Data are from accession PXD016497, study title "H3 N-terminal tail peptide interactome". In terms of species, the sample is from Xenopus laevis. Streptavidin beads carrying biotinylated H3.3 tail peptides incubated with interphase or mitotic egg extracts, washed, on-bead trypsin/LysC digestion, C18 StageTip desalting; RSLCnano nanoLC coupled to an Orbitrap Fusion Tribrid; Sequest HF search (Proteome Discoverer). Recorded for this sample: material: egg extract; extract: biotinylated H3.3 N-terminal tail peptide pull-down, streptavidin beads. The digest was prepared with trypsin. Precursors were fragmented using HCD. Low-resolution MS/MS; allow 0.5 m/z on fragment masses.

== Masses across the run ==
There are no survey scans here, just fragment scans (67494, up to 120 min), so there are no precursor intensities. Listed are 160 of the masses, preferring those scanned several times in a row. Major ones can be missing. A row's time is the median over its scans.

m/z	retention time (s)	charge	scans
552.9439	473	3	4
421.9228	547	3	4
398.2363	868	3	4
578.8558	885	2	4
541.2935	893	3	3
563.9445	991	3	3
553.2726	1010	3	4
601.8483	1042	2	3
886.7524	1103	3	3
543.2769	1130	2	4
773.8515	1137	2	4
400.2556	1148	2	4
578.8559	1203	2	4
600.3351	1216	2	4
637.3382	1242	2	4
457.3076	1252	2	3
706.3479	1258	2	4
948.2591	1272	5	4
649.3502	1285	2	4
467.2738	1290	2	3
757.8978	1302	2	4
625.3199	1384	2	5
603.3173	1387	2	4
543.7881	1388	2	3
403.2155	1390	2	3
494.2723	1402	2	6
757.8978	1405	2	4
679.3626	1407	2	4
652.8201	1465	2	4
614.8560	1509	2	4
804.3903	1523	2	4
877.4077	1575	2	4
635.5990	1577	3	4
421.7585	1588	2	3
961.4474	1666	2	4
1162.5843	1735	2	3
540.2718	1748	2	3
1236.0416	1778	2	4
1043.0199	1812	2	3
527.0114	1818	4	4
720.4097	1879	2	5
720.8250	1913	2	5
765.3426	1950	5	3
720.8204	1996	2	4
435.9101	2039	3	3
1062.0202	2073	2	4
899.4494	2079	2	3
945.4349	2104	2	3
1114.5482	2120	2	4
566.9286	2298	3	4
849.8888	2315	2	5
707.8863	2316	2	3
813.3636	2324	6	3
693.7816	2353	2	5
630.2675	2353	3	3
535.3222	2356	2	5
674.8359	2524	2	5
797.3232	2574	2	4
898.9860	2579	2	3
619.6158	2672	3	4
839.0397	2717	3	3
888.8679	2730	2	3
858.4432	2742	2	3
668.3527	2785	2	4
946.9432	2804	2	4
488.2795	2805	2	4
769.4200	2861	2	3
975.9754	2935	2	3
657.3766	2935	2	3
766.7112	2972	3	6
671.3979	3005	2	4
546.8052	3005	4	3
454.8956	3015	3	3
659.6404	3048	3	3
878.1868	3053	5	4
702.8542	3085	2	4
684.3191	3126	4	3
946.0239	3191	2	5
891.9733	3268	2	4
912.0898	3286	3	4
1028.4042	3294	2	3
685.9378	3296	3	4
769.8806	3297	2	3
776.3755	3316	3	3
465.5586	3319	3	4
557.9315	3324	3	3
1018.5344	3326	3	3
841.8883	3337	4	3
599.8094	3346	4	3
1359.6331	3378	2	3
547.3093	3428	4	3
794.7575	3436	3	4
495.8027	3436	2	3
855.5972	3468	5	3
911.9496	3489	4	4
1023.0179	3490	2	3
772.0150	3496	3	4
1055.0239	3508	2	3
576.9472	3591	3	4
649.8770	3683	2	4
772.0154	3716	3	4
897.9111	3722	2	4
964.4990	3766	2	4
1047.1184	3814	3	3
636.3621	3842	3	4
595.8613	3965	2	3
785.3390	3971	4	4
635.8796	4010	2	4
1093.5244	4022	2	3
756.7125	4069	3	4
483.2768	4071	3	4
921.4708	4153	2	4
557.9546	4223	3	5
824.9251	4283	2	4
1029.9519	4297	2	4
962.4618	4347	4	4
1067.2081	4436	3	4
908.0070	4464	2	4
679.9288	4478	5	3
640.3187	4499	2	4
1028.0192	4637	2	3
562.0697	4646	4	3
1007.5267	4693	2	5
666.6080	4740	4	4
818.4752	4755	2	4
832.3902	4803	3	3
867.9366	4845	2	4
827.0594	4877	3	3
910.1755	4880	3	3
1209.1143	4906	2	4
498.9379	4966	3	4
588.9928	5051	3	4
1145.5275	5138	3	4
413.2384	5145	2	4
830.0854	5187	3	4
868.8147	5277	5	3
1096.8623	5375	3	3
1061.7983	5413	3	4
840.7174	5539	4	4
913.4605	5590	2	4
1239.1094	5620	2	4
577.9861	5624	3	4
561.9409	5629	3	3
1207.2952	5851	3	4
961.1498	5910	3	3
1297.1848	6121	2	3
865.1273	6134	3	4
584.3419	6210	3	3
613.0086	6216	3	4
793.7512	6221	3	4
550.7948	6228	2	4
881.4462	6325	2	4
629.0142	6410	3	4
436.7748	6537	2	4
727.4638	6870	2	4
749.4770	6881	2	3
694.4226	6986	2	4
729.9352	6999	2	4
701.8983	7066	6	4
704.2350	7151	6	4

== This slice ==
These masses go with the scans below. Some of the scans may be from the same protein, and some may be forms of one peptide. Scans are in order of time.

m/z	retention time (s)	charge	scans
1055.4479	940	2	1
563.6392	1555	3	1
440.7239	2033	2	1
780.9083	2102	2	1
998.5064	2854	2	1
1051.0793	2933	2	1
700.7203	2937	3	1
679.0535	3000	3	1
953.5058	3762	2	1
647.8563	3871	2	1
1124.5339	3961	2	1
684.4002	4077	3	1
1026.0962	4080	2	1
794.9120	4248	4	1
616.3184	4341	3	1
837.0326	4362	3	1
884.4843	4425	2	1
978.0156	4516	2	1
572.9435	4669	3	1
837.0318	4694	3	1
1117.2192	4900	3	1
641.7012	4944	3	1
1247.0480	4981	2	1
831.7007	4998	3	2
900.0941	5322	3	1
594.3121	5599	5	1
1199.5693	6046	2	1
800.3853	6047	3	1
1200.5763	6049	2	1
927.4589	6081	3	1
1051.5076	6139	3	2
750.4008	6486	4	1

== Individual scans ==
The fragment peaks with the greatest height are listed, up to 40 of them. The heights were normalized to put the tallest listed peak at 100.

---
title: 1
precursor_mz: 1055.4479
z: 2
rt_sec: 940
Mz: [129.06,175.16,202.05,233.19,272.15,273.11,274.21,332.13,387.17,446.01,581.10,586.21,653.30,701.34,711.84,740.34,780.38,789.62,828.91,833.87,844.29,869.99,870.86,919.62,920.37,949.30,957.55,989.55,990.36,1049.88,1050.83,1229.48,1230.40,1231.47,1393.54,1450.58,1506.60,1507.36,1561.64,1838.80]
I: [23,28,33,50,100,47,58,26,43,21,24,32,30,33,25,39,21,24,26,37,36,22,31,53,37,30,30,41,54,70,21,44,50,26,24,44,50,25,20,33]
Possible identities:
* NSAPYAGGYGGGSGSSSSGYGGGR (prob. 90%)
Source protein: Heterogeneous nuclear ribonucleoprotein A1 S homeolog (hnrnpa1.S, Q7ZX33)
Peak identities: y1 175.16; b2 202.05; y3-NH3 272.15; b6-H2O 586.21; y7 653.30; b8-NH3 701.34; y8 740.34; y19-H2O++ 780.38; y19++ 789.62; y20++ 870.86; y21++ 919.62; y15 1229.48; y18 1506.60

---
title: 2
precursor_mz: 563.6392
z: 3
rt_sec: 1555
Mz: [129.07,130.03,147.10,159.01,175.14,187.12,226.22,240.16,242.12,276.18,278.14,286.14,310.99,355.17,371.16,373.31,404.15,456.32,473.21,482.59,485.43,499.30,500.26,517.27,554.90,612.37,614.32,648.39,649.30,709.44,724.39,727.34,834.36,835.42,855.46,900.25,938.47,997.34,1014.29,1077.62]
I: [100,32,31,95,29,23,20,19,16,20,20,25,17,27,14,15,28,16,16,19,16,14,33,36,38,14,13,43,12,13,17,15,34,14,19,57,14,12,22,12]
Possible identities:
* KIIEQNEWMIKEK (prob. 99%)
Source protein: LOC100037176 protein (LOC100037176, A2VD69)
Peak identities: y1-H2O 129.07; y1 147.10; immonium W 159.01; b2 242.12; y2 276.18; b3 355.17; y3 404.15; a4 456.32; y7-H2O++ 473.21; y7++ 482.59; y4-H2O 499.30; y4-NH3 500.26; y4 517.27; b5 612.37; y5 648.39; y5 13C 649.30; y11++ 724.39; y6 834.36; y6 13C 835.42; b7 855.46; y8 1077.62

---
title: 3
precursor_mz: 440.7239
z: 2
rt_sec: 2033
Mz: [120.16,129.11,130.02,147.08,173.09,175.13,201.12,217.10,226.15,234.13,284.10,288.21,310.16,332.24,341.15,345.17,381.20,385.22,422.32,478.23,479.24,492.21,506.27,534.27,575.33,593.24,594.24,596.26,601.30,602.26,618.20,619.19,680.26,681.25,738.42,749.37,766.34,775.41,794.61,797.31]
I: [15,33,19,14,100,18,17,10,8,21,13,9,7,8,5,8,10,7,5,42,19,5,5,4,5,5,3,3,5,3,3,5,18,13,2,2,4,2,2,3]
Possible identities:
* SLSDPFSK (prob. 99%)
Source protein: a variant or close relative of Ubiquitin-associated protein 2-like isoform X1 (ubap2l.S, A0A8J0TRS3)
Peak identities: immonium F 120.16; y1-H2O 129.11; y1 147.08; a2 173.09; b2 201.12; y2-NH3 217.10; y2 234.13; b3 288.21; y3 381.20; b4-H2O 385.22; y4 478.23; y5-H2O 575.33; y5 593.24; y6 680.26; y7-H2O 775.41

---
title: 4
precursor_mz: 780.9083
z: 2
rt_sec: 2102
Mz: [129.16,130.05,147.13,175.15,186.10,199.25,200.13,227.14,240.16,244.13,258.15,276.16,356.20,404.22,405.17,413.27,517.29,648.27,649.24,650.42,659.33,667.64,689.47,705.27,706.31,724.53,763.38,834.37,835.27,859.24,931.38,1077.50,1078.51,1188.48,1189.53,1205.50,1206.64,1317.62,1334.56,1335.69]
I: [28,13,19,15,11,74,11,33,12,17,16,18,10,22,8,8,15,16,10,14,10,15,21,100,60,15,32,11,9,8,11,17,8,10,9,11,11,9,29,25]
Relative to scan 2, the neutral mass is about 128.09 Da lighter. The peaks in common include that scan's y1, y2, y3, y4, y5, y6, y8 and y11++. Shifted by that mass: that scan's b3 to 227.14 (b2 here).
Possible identities:
* IIEQNEWMIKEK (prob. 99%)
Source protein: LOC100037176 protein (LOC100037176, A2VD69)
Peak identities: y1-H2O 129.16; y1 147.13; a2 199.25; b2 227.14; y2-H2O 258.15; y2 276.16; b3 356.20; y3 404.22; y3 13C 405.17; y4 517.29; y5 648.27; y11++ 724.53; y6 834.37; y8 1077.50; y8 13C 1078.51; y9-NH3 1188.48; y9-NH3 13C 1189.53; y9 1205.50; y10-NH3 1317.62; y10 1334.56; y10 13C 1335.69

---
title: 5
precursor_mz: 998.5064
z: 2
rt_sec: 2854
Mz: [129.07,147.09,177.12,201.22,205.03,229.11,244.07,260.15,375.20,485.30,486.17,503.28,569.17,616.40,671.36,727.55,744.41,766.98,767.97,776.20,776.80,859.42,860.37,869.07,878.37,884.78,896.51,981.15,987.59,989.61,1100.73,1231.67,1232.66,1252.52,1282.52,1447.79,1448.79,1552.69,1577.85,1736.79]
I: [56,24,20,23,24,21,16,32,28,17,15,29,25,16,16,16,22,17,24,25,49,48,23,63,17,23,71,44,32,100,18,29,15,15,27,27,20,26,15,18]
Possible identities:
* GFSQESEMLKDQIKDLK (prob. 99%)
Source protein: LOC100037176 protein (LOC100037176, A2VD69)
Peak identities: y1-H2O 129.07; y1 147.09; a2 177.12; b2 205.03; y2 260.15; y3 375.20; y4-H2O or y8-H2O++ 485.30; y4 503.28; b10++ 569.17; y5 616.40; y6 744.41; y7 859.42; y7 13C 860.37; b15++ 869.07; b8-H2O 878.37; y15++ 896.51; y8 987.59; precursor-H2O++ 989.61; y9 1100.73; y10 1231.67; y10 13C 1232.66; b11 1252.52; y12 1447.79; y12 13C 1448.79; b15 1736.79

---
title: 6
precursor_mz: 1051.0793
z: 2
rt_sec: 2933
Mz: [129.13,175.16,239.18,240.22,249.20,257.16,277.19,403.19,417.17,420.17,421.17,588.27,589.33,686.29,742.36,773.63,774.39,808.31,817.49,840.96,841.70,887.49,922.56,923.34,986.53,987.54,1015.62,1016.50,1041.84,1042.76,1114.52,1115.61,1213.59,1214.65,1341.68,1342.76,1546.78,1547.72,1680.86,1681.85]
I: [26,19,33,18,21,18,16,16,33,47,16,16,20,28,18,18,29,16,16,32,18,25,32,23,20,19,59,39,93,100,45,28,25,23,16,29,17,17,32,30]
Possible identities:
* QKYPELQVVGGNVVTAAQAK with an M+1 precursor (prob. 90%)
Source protein: Inosine-5'-monophosphate dehydrogenase (impdh1.L, A0A8J1MIL3)
Peak identities: y1-H2O 129.13; b2-H2O 239.18; b2 257.16; b3-NH3 403.19; y4 417.17; b3 420.17; b3 13C 421.17; y6 589.33; b6-NH3 742.36; y17++ 840.96; b7 887.49; y18++ 922.56; b8 986.53; y11 1015.62; y11 13C 1016.50; precursor-H2O++ 1041.84; y12 1114.52; y12 13C 1115.61; y13 1213.59; y13 13C 1214.65; y14 1341.68; y17 1680.86; y17 13C 1681.85

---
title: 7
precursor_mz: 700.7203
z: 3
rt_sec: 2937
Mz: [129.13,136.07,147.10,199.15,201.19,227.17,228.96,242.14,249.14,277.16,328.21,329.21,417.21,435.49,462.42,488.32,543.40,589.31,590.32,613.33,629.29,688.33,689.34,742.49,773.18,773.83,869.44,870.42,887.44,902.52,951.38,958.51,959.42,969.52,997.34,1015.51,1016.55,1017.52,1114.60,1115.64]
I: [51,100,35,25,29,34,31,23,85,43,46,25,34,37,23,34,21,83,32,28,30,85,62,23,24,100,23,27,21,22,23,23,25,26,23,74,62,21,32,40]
Possible identities:
* QKYPELQVVGGNVVTAAQAK (prob. 99%)
Source protein: Inosine-5'-monophosphate dehydrogenase (impdh1.L, A0A8J1MIL3)
Peak identities: y1-H2O or b2++ 129.13; immonium Y 136.07; y1 147.10; y2-NH3 201.19; y3-H2O 328.21; y4 417.21; y5 488.32; b9++ 543.40; y6 589.31; y6 13C 590.32; b5-NH3 629.29; y7 688.33; b7-NH3 870.42; b7 887.44; y10 958.51; b8-NH3 969.52; y11 1015.51; y12 1114.60

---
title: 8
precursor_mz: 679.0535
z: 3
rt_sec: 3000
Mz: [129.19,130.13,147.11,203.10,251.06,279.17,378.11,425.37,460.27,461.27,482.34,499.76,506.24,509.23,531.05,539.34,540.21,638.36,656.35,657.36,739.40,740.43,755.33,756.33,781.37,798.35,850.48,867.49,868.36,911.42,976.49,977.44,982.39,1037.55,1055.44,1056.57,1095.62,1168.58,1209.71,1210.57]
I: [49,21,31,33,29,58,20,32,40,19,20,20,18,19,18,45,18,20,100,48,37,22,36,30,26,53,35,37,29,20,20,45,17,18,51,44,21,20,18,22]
Possible identities:
* RFGVPVVADGGIQTVGHVVK (prob. 99%)
Source protein: Inosine-5'-monophosphate dehydrogenase (impdh1.L, A0A8J1MIL3)
Peak identities: a1 129.19; y1 147.11; b5++ 279.17; b7++ 378.11; b4 460.27; y4 482.34; b10++ 499.76; y5 539.34; y5 13C 540.21; y6 638.36; b6 656.35; b6 13C 657.36; y7 739.40; y7 13C 740.43; b7 755.33; y8-NH3 850.48; y8 867.49; y10 1037.55; b11 1055.44; b12 1168.58; y12 1209.71

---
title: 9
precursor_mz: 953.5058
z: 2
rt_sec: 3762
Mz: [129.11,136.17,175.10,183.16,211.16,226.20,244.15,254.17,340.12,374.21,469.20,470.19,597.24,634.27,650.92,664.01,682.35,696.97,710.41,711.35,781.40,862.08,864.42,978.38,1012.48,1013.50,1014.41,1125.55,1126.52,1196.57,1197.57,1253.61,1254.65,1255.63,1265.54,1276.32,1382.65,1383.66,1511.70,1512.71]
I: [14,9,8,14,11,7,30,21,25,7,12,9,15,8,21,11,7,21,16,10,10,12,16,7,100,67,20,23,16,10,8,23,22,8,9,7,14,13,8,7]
Possible identities:
* IAPLEEGALPNNLAEAQR (prob. 90%)
Source protein: MGC69168 protein (slc25a13.L, Q6PCF1)
Peak identities: y1 175.10; a3 254.17; y3 374.21; a7 682.35; b7 710.41; b8 781.40; y9 1012.48; y9 13C 1013.50; y10 1125.55; y10 13C 1126.52; y11 1196.57; y11 13C 1197.57; y12 1253.61; y12 13C 1254.65; y13 1382.65; y13 13C 1383.66; y14 1511.70; y14 13C 1512.71

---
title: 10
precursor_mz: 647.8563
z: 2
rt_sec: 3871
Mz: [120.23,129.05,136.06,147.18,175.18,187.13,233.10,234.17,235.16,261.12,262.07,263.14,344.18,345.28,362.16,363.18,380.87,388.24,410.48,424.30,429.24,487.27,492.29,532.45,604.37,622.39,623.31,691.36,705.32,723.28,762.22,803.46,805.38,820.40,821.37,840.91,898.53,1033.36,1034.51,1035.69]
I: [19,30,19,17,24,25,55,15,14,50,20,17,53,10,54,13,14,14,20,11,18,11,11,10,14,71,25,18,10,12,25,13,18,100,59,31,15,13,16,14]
Possible identities:
* LFTLPTPTYGGK (prob. 99%)
Source protein: Protein ZAR1-like 1.S (zar1l.S, A0A1L8HBI7)
Peak identities: y1-H2O 129.05; immonium Y 136.06; y1 147.18; y2-NH3 187.13; a2 233.10; y3 or b2 261.12; b3-H2O 344.18; b3 362.16; b3 13C 363.18; y4 424.30; y6 622.39; y6 13C 623.31; y7-H2O 705.32; y7 723.28; y8 820.40; y8 13C 821.37; y10 or b9 1034.51

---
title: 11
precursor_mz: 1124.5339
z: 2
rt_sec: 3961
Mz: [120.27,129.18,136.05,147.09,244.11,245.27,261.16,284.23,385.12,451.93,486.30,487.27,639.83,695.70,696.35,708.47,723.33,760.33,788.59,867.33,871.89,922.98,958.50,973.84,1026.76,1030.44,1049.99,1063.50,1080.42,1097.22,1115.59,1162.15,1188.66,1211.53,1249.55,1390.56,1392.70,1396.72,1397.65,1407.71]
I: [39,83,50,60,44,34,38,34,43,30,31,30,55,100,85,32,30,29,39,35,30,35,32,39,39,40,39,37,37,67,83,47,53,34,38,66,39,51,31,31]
Possible identities: not identified

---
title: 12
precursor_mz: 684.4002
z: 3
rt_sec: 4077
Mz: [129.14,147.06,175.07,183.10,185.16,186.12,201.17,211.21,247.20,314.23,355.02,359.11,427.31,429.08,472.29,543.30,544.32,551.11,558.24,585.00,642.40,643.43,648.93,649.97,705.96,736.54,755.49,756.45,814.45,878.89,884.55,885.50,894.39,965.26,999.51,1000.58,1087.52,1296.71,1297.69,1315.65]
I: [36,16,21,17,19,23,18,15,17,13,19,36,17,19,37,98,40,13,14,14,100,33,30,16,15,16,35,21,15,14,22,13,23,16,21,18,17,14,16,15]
Possible identities:
* KGKLPIVNDSDELVAIIAR (prob. 99%)
Source protein: Inosine-5'-monophosphate dehydrogenase (impdh1.L, A0A8J1MIL3)
Peak identities: y1 175.07; b2 186.12; b3 314.23; y3 359.11; b4 427.31; y4 472.29; y5 543.30; y5 13C 544.32; y6 642.40; y6 13C 643.43; b12++ 648.93; b7 736.54; y7 755.49; y7 13C 756.45; y8 884.55; y8 13C 885.50; y9 999.51; b12 1296.71; y12-H2O 1297.69; y12 1315.65

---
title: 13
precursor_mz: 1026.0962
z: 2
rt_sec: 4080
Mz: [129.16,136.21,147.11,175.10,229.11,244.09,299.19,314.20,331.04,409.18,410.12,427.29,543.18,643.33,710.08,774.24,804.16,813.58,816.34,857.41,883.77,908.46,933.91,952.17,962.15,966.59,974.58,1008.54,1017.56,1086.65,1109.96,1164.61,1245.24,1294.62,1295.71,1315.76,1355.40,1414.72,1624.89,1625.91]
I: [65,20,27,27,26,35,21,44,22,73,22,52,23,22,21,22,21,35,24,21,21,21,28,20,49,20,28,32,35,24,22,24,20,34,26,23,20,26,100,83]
The same neutral mass as scan 12, in a different charge state and at about the same time. Recurring here: that scan's b3, b4, y1 and y12.
Possible identities:
* KGKLPIVNDSDELVAIIAR (prob. 99%)
Source protein: Inosine-5'-monophosphate dehydrogenase (impdh1.L, A0A8J1MIL3)
Peak identities: y1 175.10; y2-NH3 229.11; b3 314.20; b4-H2O 409.18; b4-H2O 13C 410.12; b4 427.29; y15-H2O++ 804.16; y17++ 933.91; y18++ 962.15; precursor-H2O++ 1017.56; y10 1086.65; y12 1315.76; y13 1414.72; y15 1624.89; y15 13C 1625.91

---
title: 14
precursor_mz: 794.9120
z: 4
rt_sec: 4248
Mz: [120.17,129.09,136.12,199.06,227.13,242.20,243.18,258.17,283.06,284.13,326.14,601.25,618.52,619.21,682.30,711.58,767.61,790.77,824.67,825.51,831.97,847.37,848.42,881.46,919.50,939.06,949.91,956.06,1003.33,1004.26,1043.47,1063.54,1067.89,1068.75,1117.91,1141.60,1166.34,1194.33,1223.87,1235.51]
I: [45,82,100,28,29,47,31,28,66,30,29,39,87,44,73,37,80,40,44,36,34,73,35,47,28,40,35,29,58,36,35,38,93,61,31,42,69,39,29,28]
Possible identities:
* KEGGTQMDPVEEDLLLKRPTFQFLEQK (prob. 90%)
Source protein: Protein ZAR1-like 1.S (zar1l.S, A0A1L8HBI7)
Peak identities: immonium F 120.17; y1-H2O 129.09; b2 258.17; b6 601.25; y11++ 711.58; precursor-H2O++++ 790.77; y13++ 824.67; b8 847.37; b8 13C 848.42; y14++ 881.46; b24-H2O+++ or b24-NH3+++ 919.50; y16++ 1003.33; b10 1043.47; y17++ 1067.89

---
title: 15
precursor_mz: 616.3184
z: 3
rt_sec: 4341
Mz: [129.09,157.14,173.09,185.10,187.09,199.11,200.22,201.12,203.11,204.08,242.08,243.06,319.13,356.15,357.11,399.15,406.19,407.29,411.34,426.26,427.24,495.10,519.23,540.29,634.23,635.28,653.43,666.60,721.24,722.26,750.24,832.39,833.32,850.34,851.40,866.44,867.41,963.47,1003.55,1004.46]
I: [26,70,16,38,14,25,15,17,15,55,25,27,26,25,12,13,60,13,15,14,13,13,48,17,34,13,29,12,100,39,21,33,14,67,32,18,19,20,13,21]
Possible identities:
* AILQNLSGSLESDISDGK (prob. 99%)
Source protein: LOC100037176 protein (LOC100037176, A2VD69)
Peak identities: y1-H2O 129.09; a2 157.14; b2 185.10; y2-NH3 187.09; y2 204.08; y3 319.13; y4 406.19; y4 13C 407.29; b4 426.26; y5 519.23; b5 540.29; y6 634.23; y6 13C 635.28; b6 653.43; y7 721.24; y7 13C 722.26; y16++ 832.39; y8 850.34; y8 13C 851.40; b9-H2O 866.44; b9-NH3 867.41; y9 963.47

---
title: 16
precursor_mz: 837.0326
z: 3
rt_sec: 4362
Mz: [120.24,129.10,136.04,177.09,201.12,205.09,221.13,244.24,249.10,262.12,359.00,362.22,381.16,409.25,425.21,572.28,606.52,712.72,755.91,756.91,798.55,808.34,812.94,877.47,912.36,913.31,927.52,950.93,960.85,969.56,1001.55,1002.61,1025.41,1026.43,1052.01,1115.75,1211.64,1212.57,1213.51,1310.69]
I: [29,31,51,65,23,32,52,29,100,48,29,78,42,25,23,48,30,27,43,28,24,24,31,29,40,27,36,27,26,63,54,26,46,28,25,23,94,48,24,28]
Possible identities:
* GFGFVTFENPDDAKDAMMAM(+15.99)NGK (prob. 35%)
* GFGFVTFENPDDAKDAMM(+15.99)AMNGK (prob. 30%)
* GFGFVTFENPDDAKDAM(+15.99)MAMNGK (prob. 25%)
The fragments leave the site open.
Source protein: Cold-inducible RNA-binding protein B (cirbp-b, Q9DED4)
Peak identities (top candidate): immonium F 120.24; y1-H2O 129.10; a2 177.09; b2 205.09; b3-H2O 244.24; b3 262.12; b4 409.25; b11++ 606.52; y14++ 755.91; y7 798.55; y15++ 812.94; y16++ 877.47; y17++ 950.93; y18++ 1001.55; y20-H2O++ 1115.75; b11 1211.64; b11 13C 1212.57

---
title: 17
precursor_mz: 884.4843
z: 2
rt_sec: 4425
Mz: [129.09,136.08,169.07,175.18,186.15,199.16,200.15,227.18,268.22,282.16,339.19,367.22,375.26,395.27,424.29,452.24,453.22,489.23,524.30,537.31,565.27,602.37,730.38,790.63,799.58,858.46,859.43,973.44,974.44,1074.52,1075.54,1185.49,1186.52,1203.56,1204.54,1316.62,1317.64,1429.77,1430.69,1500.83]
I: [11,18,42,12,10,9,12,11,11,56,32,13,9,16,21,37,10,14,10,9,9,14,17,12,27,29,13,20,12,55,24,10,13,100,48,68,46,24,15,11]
Possible identities:
* GLPALIETDQQLNSIR (prob. 99%)
Source protein: Glycogen debranching enzyme (agl.L, A0A1L8GN75)
Peak identities: y1 175.18; b3 268.22; b4 339.19; y3 375.26; a5 424.29; b5 452.24; b5 13C 453.22; y4 489.23; a6 537.31; b6 565.27; y5 602.37; y6 730.38; y14-H2O++ 790.63; y14++ 799.58; y7 858.46; y7 13C 859.43; y8 973.44; y8 13C 974.44; y9 1074.52; y9 13C 1075.54; y10-H2O 1185.49; y10-NH3 1186.52; y10 1203.56; y10 13C 1204.54; y11 1316.62; y11 13C 1317.64; y12 1429.77; y12 13C 1430.69; y13 1500.83

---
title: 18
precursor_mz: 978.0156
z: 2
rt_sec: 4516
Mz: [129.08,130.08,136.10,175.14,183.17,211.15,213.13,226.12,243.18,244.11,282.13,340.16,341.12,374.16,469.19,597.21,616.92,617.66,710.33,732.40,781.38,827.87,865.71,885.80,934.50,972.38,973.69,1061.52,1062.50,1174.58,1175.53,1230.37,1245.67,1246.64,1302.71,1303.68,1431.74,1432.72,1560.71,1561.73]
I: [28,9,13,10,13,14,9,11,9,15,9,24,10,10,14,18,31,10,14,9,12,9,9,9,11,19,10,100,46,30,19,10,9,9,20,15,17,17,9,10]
Possible identities:
* IAPLEEGALPYNLAEAQR (prob. 99%)
Source protein: a variant or close relative of MGC69168 protein (slc25a13.L, Q6PCF1)
Peak identities: immonium Y 136.10; y1 175.14; b3 282.13; y3 374.16; b7 710.33; b8 781.38; y9 1061.52; y9 13C 1062.50; y10 1174.58; y10 13C 1175.53; y11 1245.67; y11 13C 1246.64; y12 1302.71; y12 13C 1303.68; y13 1431.74; y13 13C 1432.72; y14 1560.71; y14 13C 1561.73

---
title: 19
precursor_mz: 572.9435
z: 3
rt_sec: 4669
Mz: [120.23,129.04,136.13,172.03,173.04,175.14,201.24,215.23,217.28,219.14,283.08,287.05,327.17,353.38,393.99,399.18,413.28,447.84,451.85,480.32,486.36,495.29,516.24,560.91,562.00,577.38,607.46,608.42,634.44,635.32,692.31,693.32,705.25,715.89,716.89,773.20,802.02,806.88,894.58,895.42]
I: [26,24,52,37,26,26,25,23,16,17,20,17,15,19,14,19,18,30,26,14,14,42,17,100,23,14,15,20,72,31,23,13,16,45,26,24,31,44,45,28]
Possible identities:
* NGDYFMSPLDFVRR (prob. 99%)
Source protein: MGC69168 protein (slc25a13.L, Q6PCF1)
Peak identities: immonium F 120.23; immonium Y 136.13; b2 172.03; y1 175.14; b3 287.05; b7-H2O++ 399.18; y3-NH3 413.28; b8-H2O++ 447.84; y7++ 451.85; y8-H2O++ 486.36; y8++ 495.29; y12+++ 516.24; y9++ 560.91; y4 577.38; y10++ 634.44; y5 692.31; y5 13C 693.32; y11++ 715.89; y12++ 773.20; y13++ 802.02

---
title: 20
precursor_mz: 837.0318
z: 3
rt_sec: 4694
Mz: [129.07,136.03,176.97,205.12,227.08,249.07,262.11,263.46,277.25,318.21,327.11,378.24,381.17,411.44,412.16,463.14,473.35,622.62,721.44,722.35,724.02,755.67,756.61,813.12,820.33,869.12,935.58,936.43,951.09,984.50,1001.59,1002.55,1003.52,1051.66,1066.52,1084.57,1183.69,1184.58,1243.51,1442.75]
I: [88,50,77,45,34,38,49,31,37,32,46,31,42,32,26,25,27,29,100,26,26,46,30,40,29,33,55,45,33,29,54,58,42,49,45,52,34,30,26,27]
Possible identities:
* GFGFVTFENPDDAKDAMM(+15.99)AMNGK (prob. 40%)
* GFGFVTFENPDDAKDAMMAM(+15.99)NGK (prob. 30%)
* GFGFVTFENPDDAKDAM(+15.99)MAMNGK (prob. 25%)
The fragments leave the site open.
Source protein: Cold-inducible RNA-binding protein B (cirbp-b, Q9DED4)
Peak identities (top candidate): y1-H2O 129.07; b2 205.12; b3 262.11; y3 318.21; y14++ 755.67; y15++ 813.12; y17++ 951.09; y9 984.50; y18++ 1001.59; y11 1183.69; y11 13C 1184.58

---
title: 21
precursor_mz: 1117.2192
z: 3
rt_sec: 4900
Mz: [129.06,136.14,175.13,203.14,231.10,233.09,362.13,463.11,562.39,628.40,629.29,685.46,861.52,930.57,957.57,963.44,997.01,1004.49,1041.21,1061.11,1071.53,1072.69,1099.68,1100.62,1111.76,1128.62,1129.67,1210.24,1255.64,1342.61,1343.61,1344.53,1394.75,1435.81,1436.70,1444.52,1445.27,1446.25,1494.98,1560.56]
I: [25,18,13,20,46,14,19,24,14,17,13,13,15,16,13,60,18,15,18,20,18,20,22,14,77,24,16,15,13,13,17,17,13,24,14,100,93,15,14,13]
Possible identities:
* TEMTPEELQKREEEEFNTGPLSVLTQSVK (prob. 90%)
Source protein: Small nuclear ribonucleoprotein Sm D2 (XELAEV_18039054mg, A0A974C6S9)
Peak identities: y1-H2O 129.06; a2 203.14; b2 231.10; b3 362.13; b4 463.11; y5 562.39; y8 861.52; b15++ or y17-H2O++ 930.57; y25+++ 963.44; y26+++ 997.01; b17++ 1061.11; y10 1071.53; y11 1128.62; y11 13C 1129.67; y21++ 1210.24; b11 or y13 1343.61; b24++ 1394.75; y25++ 1444.52; y26++ 1494.98; y27++ 1560.56

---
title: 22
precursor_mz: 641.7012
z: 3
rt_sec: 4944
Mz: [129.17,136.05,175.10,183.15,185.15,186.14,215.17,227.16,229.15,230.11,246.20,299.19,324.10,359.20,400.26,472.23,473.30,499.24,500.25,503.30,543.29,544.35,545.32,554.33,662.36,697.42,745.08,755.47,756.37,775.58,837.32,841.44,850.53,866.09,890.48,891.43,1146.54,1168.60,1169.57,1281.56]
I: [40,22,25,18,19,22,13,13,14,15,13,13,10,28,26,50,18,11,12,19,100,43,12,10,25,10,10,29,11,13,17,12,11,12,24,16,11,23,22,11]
Relative to scan 13, this peptide measures about 128.10 Da lighter. Shared peaks include scan 13's y1. Moved by the same mass: that scan's b3 to 186.14 (b2 here), b4 to 299.19 (b3 here).
Possible identities:
* GKLPIVNDSDELVAIIAR (prob. 99%)
Source protein: Inosine-5'-monophosphate dehydrogenase (impdh1.L, A0A8J1MIL3)
Peak identities: y1 175.10; b2 186.14; y2-NH3 229.15; y2 246.20; b3 299.19; y3 359.20; y4 472.23; y4 13C 473.30; y9++ 500.25; y5 543.29; y5 13C 544.35; y7 755.47; y7 13C 756.37; b8 837.32; b17-H2O++ 866.09; b11 1168.60; b12 1281.56

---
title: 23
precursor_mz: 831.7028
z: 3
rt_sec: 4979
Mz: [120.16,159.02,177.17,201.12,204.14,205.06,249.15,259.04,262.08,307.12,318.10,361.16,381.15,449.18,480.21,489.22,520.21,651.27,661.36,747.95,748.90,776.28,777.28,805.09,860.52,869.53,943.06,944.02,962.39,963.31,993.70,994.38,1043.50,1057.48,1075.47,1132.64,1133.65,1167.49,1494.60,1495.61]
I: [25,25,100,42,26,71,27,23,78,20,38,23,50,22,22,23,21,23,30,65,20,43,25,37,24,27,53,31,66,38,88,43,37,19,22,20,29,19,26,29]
Possible identities:
* GFGFVTFENPDDAKDAMMAMNGK (prob. 99%)
Source protein: Cold-inducible RNA-binding protein B (cirbp-b, Q9DED4)
Peak identities: immonium F 120.16; a2 177.17; y2 204.14; b2 205.06; b3 262.08; y3 318.10; a4 381.15; y4 449.18; a5 480.21; y5 520.21; y6 651.27; y14++ 747.95; y15++ 805.09; y16-H2O++ 860.52; y16++ 869.53; y17++ 943.06; y18++ 993.70; y11 1167.49; y14 1494.60; y14 13C 1495.61

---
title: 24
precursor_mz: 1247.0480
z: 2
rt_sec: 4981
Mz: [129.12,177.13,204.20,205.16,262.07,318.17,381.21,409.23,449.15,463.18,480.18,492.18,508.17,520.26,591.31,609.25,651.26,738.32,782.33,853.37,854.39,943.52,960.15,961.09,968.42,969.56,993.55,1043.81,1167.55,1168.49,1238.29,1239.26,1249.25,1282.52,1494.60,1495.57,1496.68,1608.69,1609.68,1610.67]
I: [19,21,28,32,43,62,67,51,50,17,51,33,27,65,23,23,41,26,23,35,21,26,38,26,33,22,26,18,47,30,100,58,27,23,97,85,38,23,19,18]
The same neutral mass as scan 23, in a different charge state and at about the same time. Recurring here: that scan's y2, y3, y4, y5, y6, y11, y14 and y18++.
Possible identities:
* GFGFVTFENPDDAKDAMMAMNGK (prob. 99%)
Source protein: Cold-inducible RNA-binding protein B (cirbp-b, Q9DED4)
Peak identities: y1-H2O 129.12; a2 177.13; y2 204.20; b2 205.16; b3 262.07; y3 318.17; a4 381.21; b4 409.23; y4 449.15; b5 508.17; y5 520.26; b6-H2O 591.31; b6 609.25; y6 651.26; b7-H2O 738.32; y7 782.33; y8 853.37; y8 13C 854.39; y9 968.42; y9 13C 969.56; y18++ 993.55; y11 1167.55; y11 13C 1168.49; precursor-H2O++ 1238.29; y12 1282.52; y14 1494.60; y14 13C 1495.57; y15 1608.69; y15 13C 1609.68

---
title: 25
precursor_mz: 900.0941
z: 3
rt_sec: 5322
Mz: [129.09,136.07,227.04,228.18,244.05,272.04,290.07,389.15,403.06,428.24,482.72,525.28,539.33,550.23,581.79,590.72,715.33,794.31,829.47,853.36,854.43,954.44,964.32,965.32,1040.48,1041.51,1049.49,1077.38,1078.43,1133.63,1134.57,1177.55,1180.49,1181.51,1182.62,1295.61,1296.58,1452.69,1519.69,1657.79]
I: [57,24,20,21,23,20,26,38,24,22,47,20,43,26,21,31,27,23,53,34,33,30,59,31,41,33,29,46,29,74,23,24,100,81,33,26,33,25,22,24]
Possible identities:
* NMRDEGFNIVAGVDPETGFVFGGNR (prob. 90%)
Source protein: Glycogen debranching enzyme (agl.L, A0A1L8GN75)
Peak identities: y2-NH3 272.04; y4 403.06; b8++ 482.72; b9++ 539.33; y5 550.23; y11++ 590.72; y8 853.36; y9 954.44; b8 964.32; b8 13C 965.32; a9 1049.49; b9 1077.38; b9 13C 1078.43; y11 1180.49; y11 13C 1181.51; y12 1295.61

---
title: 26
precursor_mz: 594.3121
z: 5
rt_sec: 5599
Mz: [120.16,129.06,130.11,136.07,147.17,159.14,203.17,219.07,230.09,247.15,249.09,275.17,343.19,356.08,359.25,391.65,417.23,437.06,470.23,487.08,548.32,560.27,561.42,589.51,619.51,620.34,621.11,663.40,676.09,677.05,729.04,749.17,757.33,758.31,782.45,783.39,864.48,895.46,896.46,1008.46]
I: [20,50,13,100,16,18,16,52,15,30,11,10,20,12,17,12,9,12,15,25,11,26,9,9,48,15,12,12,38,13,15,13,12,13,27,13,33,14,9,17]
Possible identities:
* VFMGLSFKDENGEYLTQLIHDLAAKK (prob. 99%)
Source protein: LOC100037176 protein (LOC100037176, A2VD69)
Peak identities: immonium F 120.16; y1-H2O 129.06; immonium Y 136.07; y1 147.17; a2 219.07; b2 247.15; y2 275.17; y7++ or b7++ 391.65; y4 or b4-H2O 417.23; b5 548.32; y11++ 619.51; b12++ 663.40; y12++ 676.09; y13++ 757.33; y7 or b7 782.45; y23+++ 864.48; y8 895.46; y8 13C 896.46; y9 or b9-NH3 1008.46

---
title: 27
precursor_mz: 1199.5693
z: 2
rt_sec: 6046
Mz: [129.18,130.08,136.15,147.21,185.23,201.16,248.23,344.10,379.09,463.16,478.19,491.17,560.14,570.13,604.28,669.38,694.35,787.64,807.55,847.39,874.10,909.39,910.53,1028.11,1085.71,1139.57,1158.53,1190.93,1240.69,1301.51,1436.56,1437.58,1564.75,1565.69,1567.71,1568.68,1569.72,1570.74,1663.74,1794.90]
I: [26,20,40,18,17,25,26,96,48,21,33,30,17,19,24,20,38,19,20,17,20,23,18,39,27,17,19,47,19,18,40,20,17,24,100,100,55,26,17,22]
Possible identities:
* DIDFLTEKDYSTYLSEVMTK (prob. 99%)
Source protein: Inosine-5'-monophosphate dehydrogenase (impdh1.L, A0A8J1MIL3)
Peak identities: y1-H2O 129.18; immonium Y 136.15; y1 147.21; a2 201.16; y2 248.23; b3 344.10; y3 379.09; a4 463.16; y4 478.19; b4 491.17; b5 604.28; y6 694.35; y7 807.55; y14++ 847.39; y17++ 1028.11; y18++ 1085.71; y10 1158.53; precursor-H2O++ 1190.93; b10 1240.69; y12 1436.56; y12 13C 1437.58; y13 1564.75; y15 1794.90

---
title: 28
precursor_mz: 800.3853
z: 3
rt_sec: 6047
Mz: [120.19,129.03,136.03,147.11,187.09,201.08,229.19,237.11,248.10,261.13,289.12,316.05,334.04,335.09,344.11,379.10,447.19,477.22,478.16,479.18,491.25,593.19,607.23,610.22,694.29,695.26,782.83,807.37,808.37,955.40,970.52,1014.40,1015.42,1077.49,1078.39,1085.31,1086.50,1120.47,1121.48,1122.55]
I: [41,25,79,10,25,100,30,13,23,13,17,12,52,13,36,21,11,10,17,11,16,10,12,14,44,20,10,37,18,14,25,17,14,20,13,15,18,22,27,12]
Possible identities:
* DIDFLTEKDYSTYLSEVMTK with an M+1 precursor (prob. 99%)
Source protein: Inosine-5'-monophosphate dehydrogenase (impdh1.L, A0A8J1MIL3)
Peak identities: immonium F 120.19; y1-H2O 129.03; immonium Y 136.03; y1 147.11; a2 201.08; b2 229.19; y2 248.10; a3 316.05; b3 344.11; y3 379.10; y4 478.16; b4 491.25; y5 607.23; y6 694.29; y6 13C 695.26; y13++ 782.83; y7 807.37; y7 13C 808.37; y8 970.52; b9 1077.49; b9 13C 1078.39; y18++ 1085.31

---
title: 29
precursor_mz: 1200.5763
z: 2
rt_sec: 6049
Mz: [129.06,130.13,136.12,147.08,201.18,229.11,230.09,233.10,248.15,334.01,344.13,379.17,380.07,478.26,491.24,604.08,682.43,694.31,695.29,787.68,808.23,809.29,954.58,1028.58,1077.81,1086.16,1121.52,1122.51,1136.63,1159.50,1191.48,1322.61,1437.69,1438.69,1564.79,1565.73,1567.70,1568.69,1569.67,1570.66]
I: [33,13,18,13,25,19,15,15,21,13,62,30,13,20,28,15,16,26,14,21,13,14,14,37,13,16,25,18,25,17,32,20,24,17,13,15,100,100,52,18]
Possible identities:
* DIDFLTEKDYSTYLSEVMTK with an M+2 precursor (prob. 99%)
Source protein: Inosine-5'-monophosphate dehydrogenase (impdh1.L, A0A8J1MIL3)
Peak identities: y1-H2O 129.06; immonium Y 136.12; y1 147.08; a2 201.18; b2 229.11; y2 248.15; b3 344.13; y3 379.17; y4 478.26; b4 491.24; y6 694.31; y6 13C 695.29; y16++ 954.58; precursor-NH3++ 1191.48; y13 1564.79; y13 13C 1565.73

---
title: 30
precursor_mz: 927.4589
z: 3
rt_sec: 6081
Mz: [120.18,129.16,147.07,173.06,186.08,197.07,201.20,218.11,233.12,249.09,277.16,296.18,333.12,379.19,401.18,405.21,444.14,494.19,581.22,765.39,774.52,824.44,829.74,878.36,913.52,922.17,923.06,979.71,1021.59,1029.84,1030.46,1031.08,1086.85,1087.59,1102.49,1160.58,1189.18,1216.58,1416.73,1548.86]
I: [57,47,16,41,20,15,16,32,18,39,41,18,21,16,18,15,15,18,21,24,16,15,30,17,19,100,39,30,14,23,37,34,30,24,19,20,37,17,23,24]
Possible identities:
* FEQGFITDPVVMSLNHTVGDVFEAK (prob. 99%)
Source protein: Inosine-5'-monophosphate dehydrogenase (impdh1.L, A0A8J1MIL3)
Peak identities: immonium F 120.18; y1-H2O 129.16; y1 147.07; y2-NH3 201.20; y2 218.11; a2 249.09; b2 277.16; b3 405.21; b4-H2O or y12+++ 444.14; y4 494.19; a5 581.22; y7 765.39; y14++ 774.52; y17++ 922.17; y18++ 979.71; y19++ 1030.46; y20++ 1086.85; y10 1102.49; y21++ 1160.58; y11 1216.58; y13 1416.73

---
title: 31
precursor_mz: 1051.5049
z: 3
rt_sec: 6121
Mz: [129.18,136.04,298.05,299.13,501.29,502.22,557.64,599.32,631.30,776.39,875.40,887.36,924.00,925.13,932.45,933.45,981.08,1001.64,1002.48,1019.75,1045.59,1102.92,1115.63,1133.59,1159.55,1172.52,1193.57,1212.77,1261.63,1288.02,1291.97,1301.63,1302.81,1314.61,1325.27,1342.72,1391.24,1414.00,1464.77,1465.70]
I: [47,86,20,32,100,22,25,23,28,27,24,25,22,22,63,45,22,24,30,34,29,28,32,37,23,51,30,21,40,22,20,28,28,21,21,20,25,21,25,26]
Possible identities:
* YYSNAFSDADRQDSINLFLGVFQPAEGK (prob. 90%)
Source protein: SAC domain-containing protein (XELAEV_18027195mg, A0A974CX89)
Peak identities: y1-H2O 129.18; immonium Y 136.04; a2 299.13; y5 501.29; y5 13C 502.22; b5 599.32; y7 776.39; y8 875.40; y9 932.45; y9 13C 933.45; b17++ 981.08; b9-NH3 1002.48; y10 1045.59; y26++ 1414.00

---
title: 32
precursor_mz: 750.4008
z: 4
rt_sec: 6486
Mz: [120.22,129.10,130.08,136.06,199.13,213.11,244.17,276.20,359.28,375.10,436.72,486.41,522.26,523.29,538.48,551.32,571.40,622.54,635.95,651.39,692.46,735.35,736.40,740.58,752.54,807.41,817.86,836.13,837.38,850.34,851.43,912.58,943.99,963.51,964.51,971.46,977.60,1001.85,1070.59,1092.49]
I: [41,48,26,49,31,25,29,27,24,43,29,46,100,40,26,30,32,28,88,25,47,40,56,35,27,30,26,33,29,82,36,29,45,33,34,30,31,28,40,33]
Possible identities:
* KVRPDLYVVAELFTGSEELDNVFVTR with an M+2 precursor (prob. 99%)
Source protein: Glycogen debranching enzyme (agl.L, A0A1L8GN75)
Peak identities: immonium F 120.22; immonium Y 136.06; y2 276.20; y3 375.10; b7++ 436.72; b8++ 486.41; y4 522.26; y4 13C 523.29; b10++ 571.40; b11++ or b17+++ 635.95; b12++ 692.46; y6 735.35; y14++ 807.41; y7 850.34; y7 13C 851.43; b17-H2O++ 943.99; y8 963.51; b8 971.46; b9 1070.59; y9 1092.49

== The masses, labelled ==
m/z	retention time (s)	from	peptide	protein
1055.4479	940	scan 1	NSAPYAGGYGGGSGSSSSGYGGGR	hnrnpa1.S
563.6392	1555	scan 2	KIIEQNEWMIKEK	LOC100037176 protein (A2VD69)
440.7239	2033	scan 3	SLSDPFSK	a variant or close relative of ubap2l.S
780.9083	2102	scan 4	IIEQNEWMIKEK	LOC100037176 protein (A2VD69)
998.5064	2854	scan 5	GFSQESEMLKDQIKDLK	LOC100037176 protein (A2VD69)
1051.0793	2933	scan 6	QKYPELQVVGGNVVTAAQAK with an M+1 precursor	impdh1.L
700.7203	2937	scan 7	QKYPELQVVGGNVVTAAQAK	impdh1.L
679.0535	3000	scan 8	RFGVPVVADGGIQTVGHVVK	impdh1.L
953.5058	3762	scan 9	IAPLEEGALPNNLAEAQR	slc25a13.L
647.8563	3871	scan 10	LFTLPTPTYGGK	zar1l.S
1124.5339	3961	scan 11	unassigned	-
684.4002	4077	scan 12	KGKLPIVNDSDELVAIIAR	impdh1.L
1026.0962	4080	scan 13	KGKLPIVNDSDELVAIIAR	impdh1.L
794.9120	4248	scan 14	KEGGTQMDPVEEDLLLKRPTFQFLEQK	zar1l.S
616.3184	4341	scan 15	AILQNLSGSLESDISDGK	LOC100037176 protein (A2VD69)
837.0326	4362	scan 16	GFGFVTFENPDDAKDAMMAM(+15.99)NGK (site uncertain)	cirbp-b
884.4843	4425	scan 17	GLPALIETDQQLNSIR	agl.L
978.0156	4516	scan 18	IAPLEEGALPYNLAEAQR	a variant or close relative of slc25a13.L
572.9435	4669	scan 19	NGDYFMSPLDFVRR	slc25a13.L
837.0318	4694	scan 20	GFGFVTFENPDDAKDAMM(+15.99)AMNGK (site uncertain)	cirbp-b
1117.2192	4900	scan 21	TEMTPEELQKREEEEFNTGPLSVLTQSVK	Small nuclear ribonucleoprotein Sm D2 (A0A974C6S9)
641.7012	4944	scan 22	GKLPIVNDSDELVAIIAR	impdh1.L
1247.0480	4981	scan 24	GFGFVTFENPDDAKDAMMAMNGK	cirbp-b
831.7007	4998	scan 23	GFGFVTFENPDDAKDAMMAMNGK	cirbp-b
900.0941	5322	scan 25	NMRDEGFNIVAGVDPETGFVFGGNR	agl.L
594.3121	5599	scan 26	VFMGLSFKDENGEYLTQLIHDLAAKK	LOC100037176 protein (A2VD69)
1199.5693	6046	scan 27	DIDFLTEKDYSTYLSEVMTK	impdh1.L
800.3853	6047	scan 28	DIDFLTEKDYSTYLSEVMTK with an M+1 precursor	impdh1.L
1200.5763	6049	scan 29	DIDFLTEKDYSTYLSEVMTK with an M+2 precursor	impdh1.L
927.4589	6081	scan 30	FEQGFITDPVVMSLNHTVGDVFEAK	impdh1.L
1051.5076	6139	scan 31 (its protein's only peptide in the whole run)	YYSNAFSDADRQDSINLFLGVFQPAEGK	SAC domain-containing protein (A0A974CX89) (rests on one peptide)
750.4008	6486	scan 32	KVRPDLYVVAELFTGSEELDNVFVTR with an M+2 precursor	agl.L

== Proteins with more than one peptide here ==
- Scans 2, 4, 5, 15 and 26: 5 peptides of LOC100037176 protein (LOC100037176, A2VD69). These scans cover residues 365-390, 407-424, 539-551 and 562-578 of its 611 residues.
- Scans 6, 7, 8, 12, 13, 22, 27, 28, 29 and 30: 6 peptides of Inosine-5'-monophosphate dehydrogenase (impdh1.L, A0A8J1MIL3). These scans cover residues 206-230, 258-277, 302-320, 388-407 and 452-471 of its 641 residues.
- Scans 9, 18 and 19: 3 peptides of MGC69168 protein (slc25a13.L, Q6PCF1) or of its close relatives.
- Scans 10 and 14: 2 peptides of Protein ZAR1-like 1.S (zar1l.S, A0A1L8HBI7). These scans cover residues 146-184 of its 281 residues.
- Scans 17, 25 and 32: 3 peptides of Glycogen debranching enzyme (agl.L, A0A1L8GN75). These scans cover residues 270-285, 545-570 and 1229-1253 of its 1532 residues.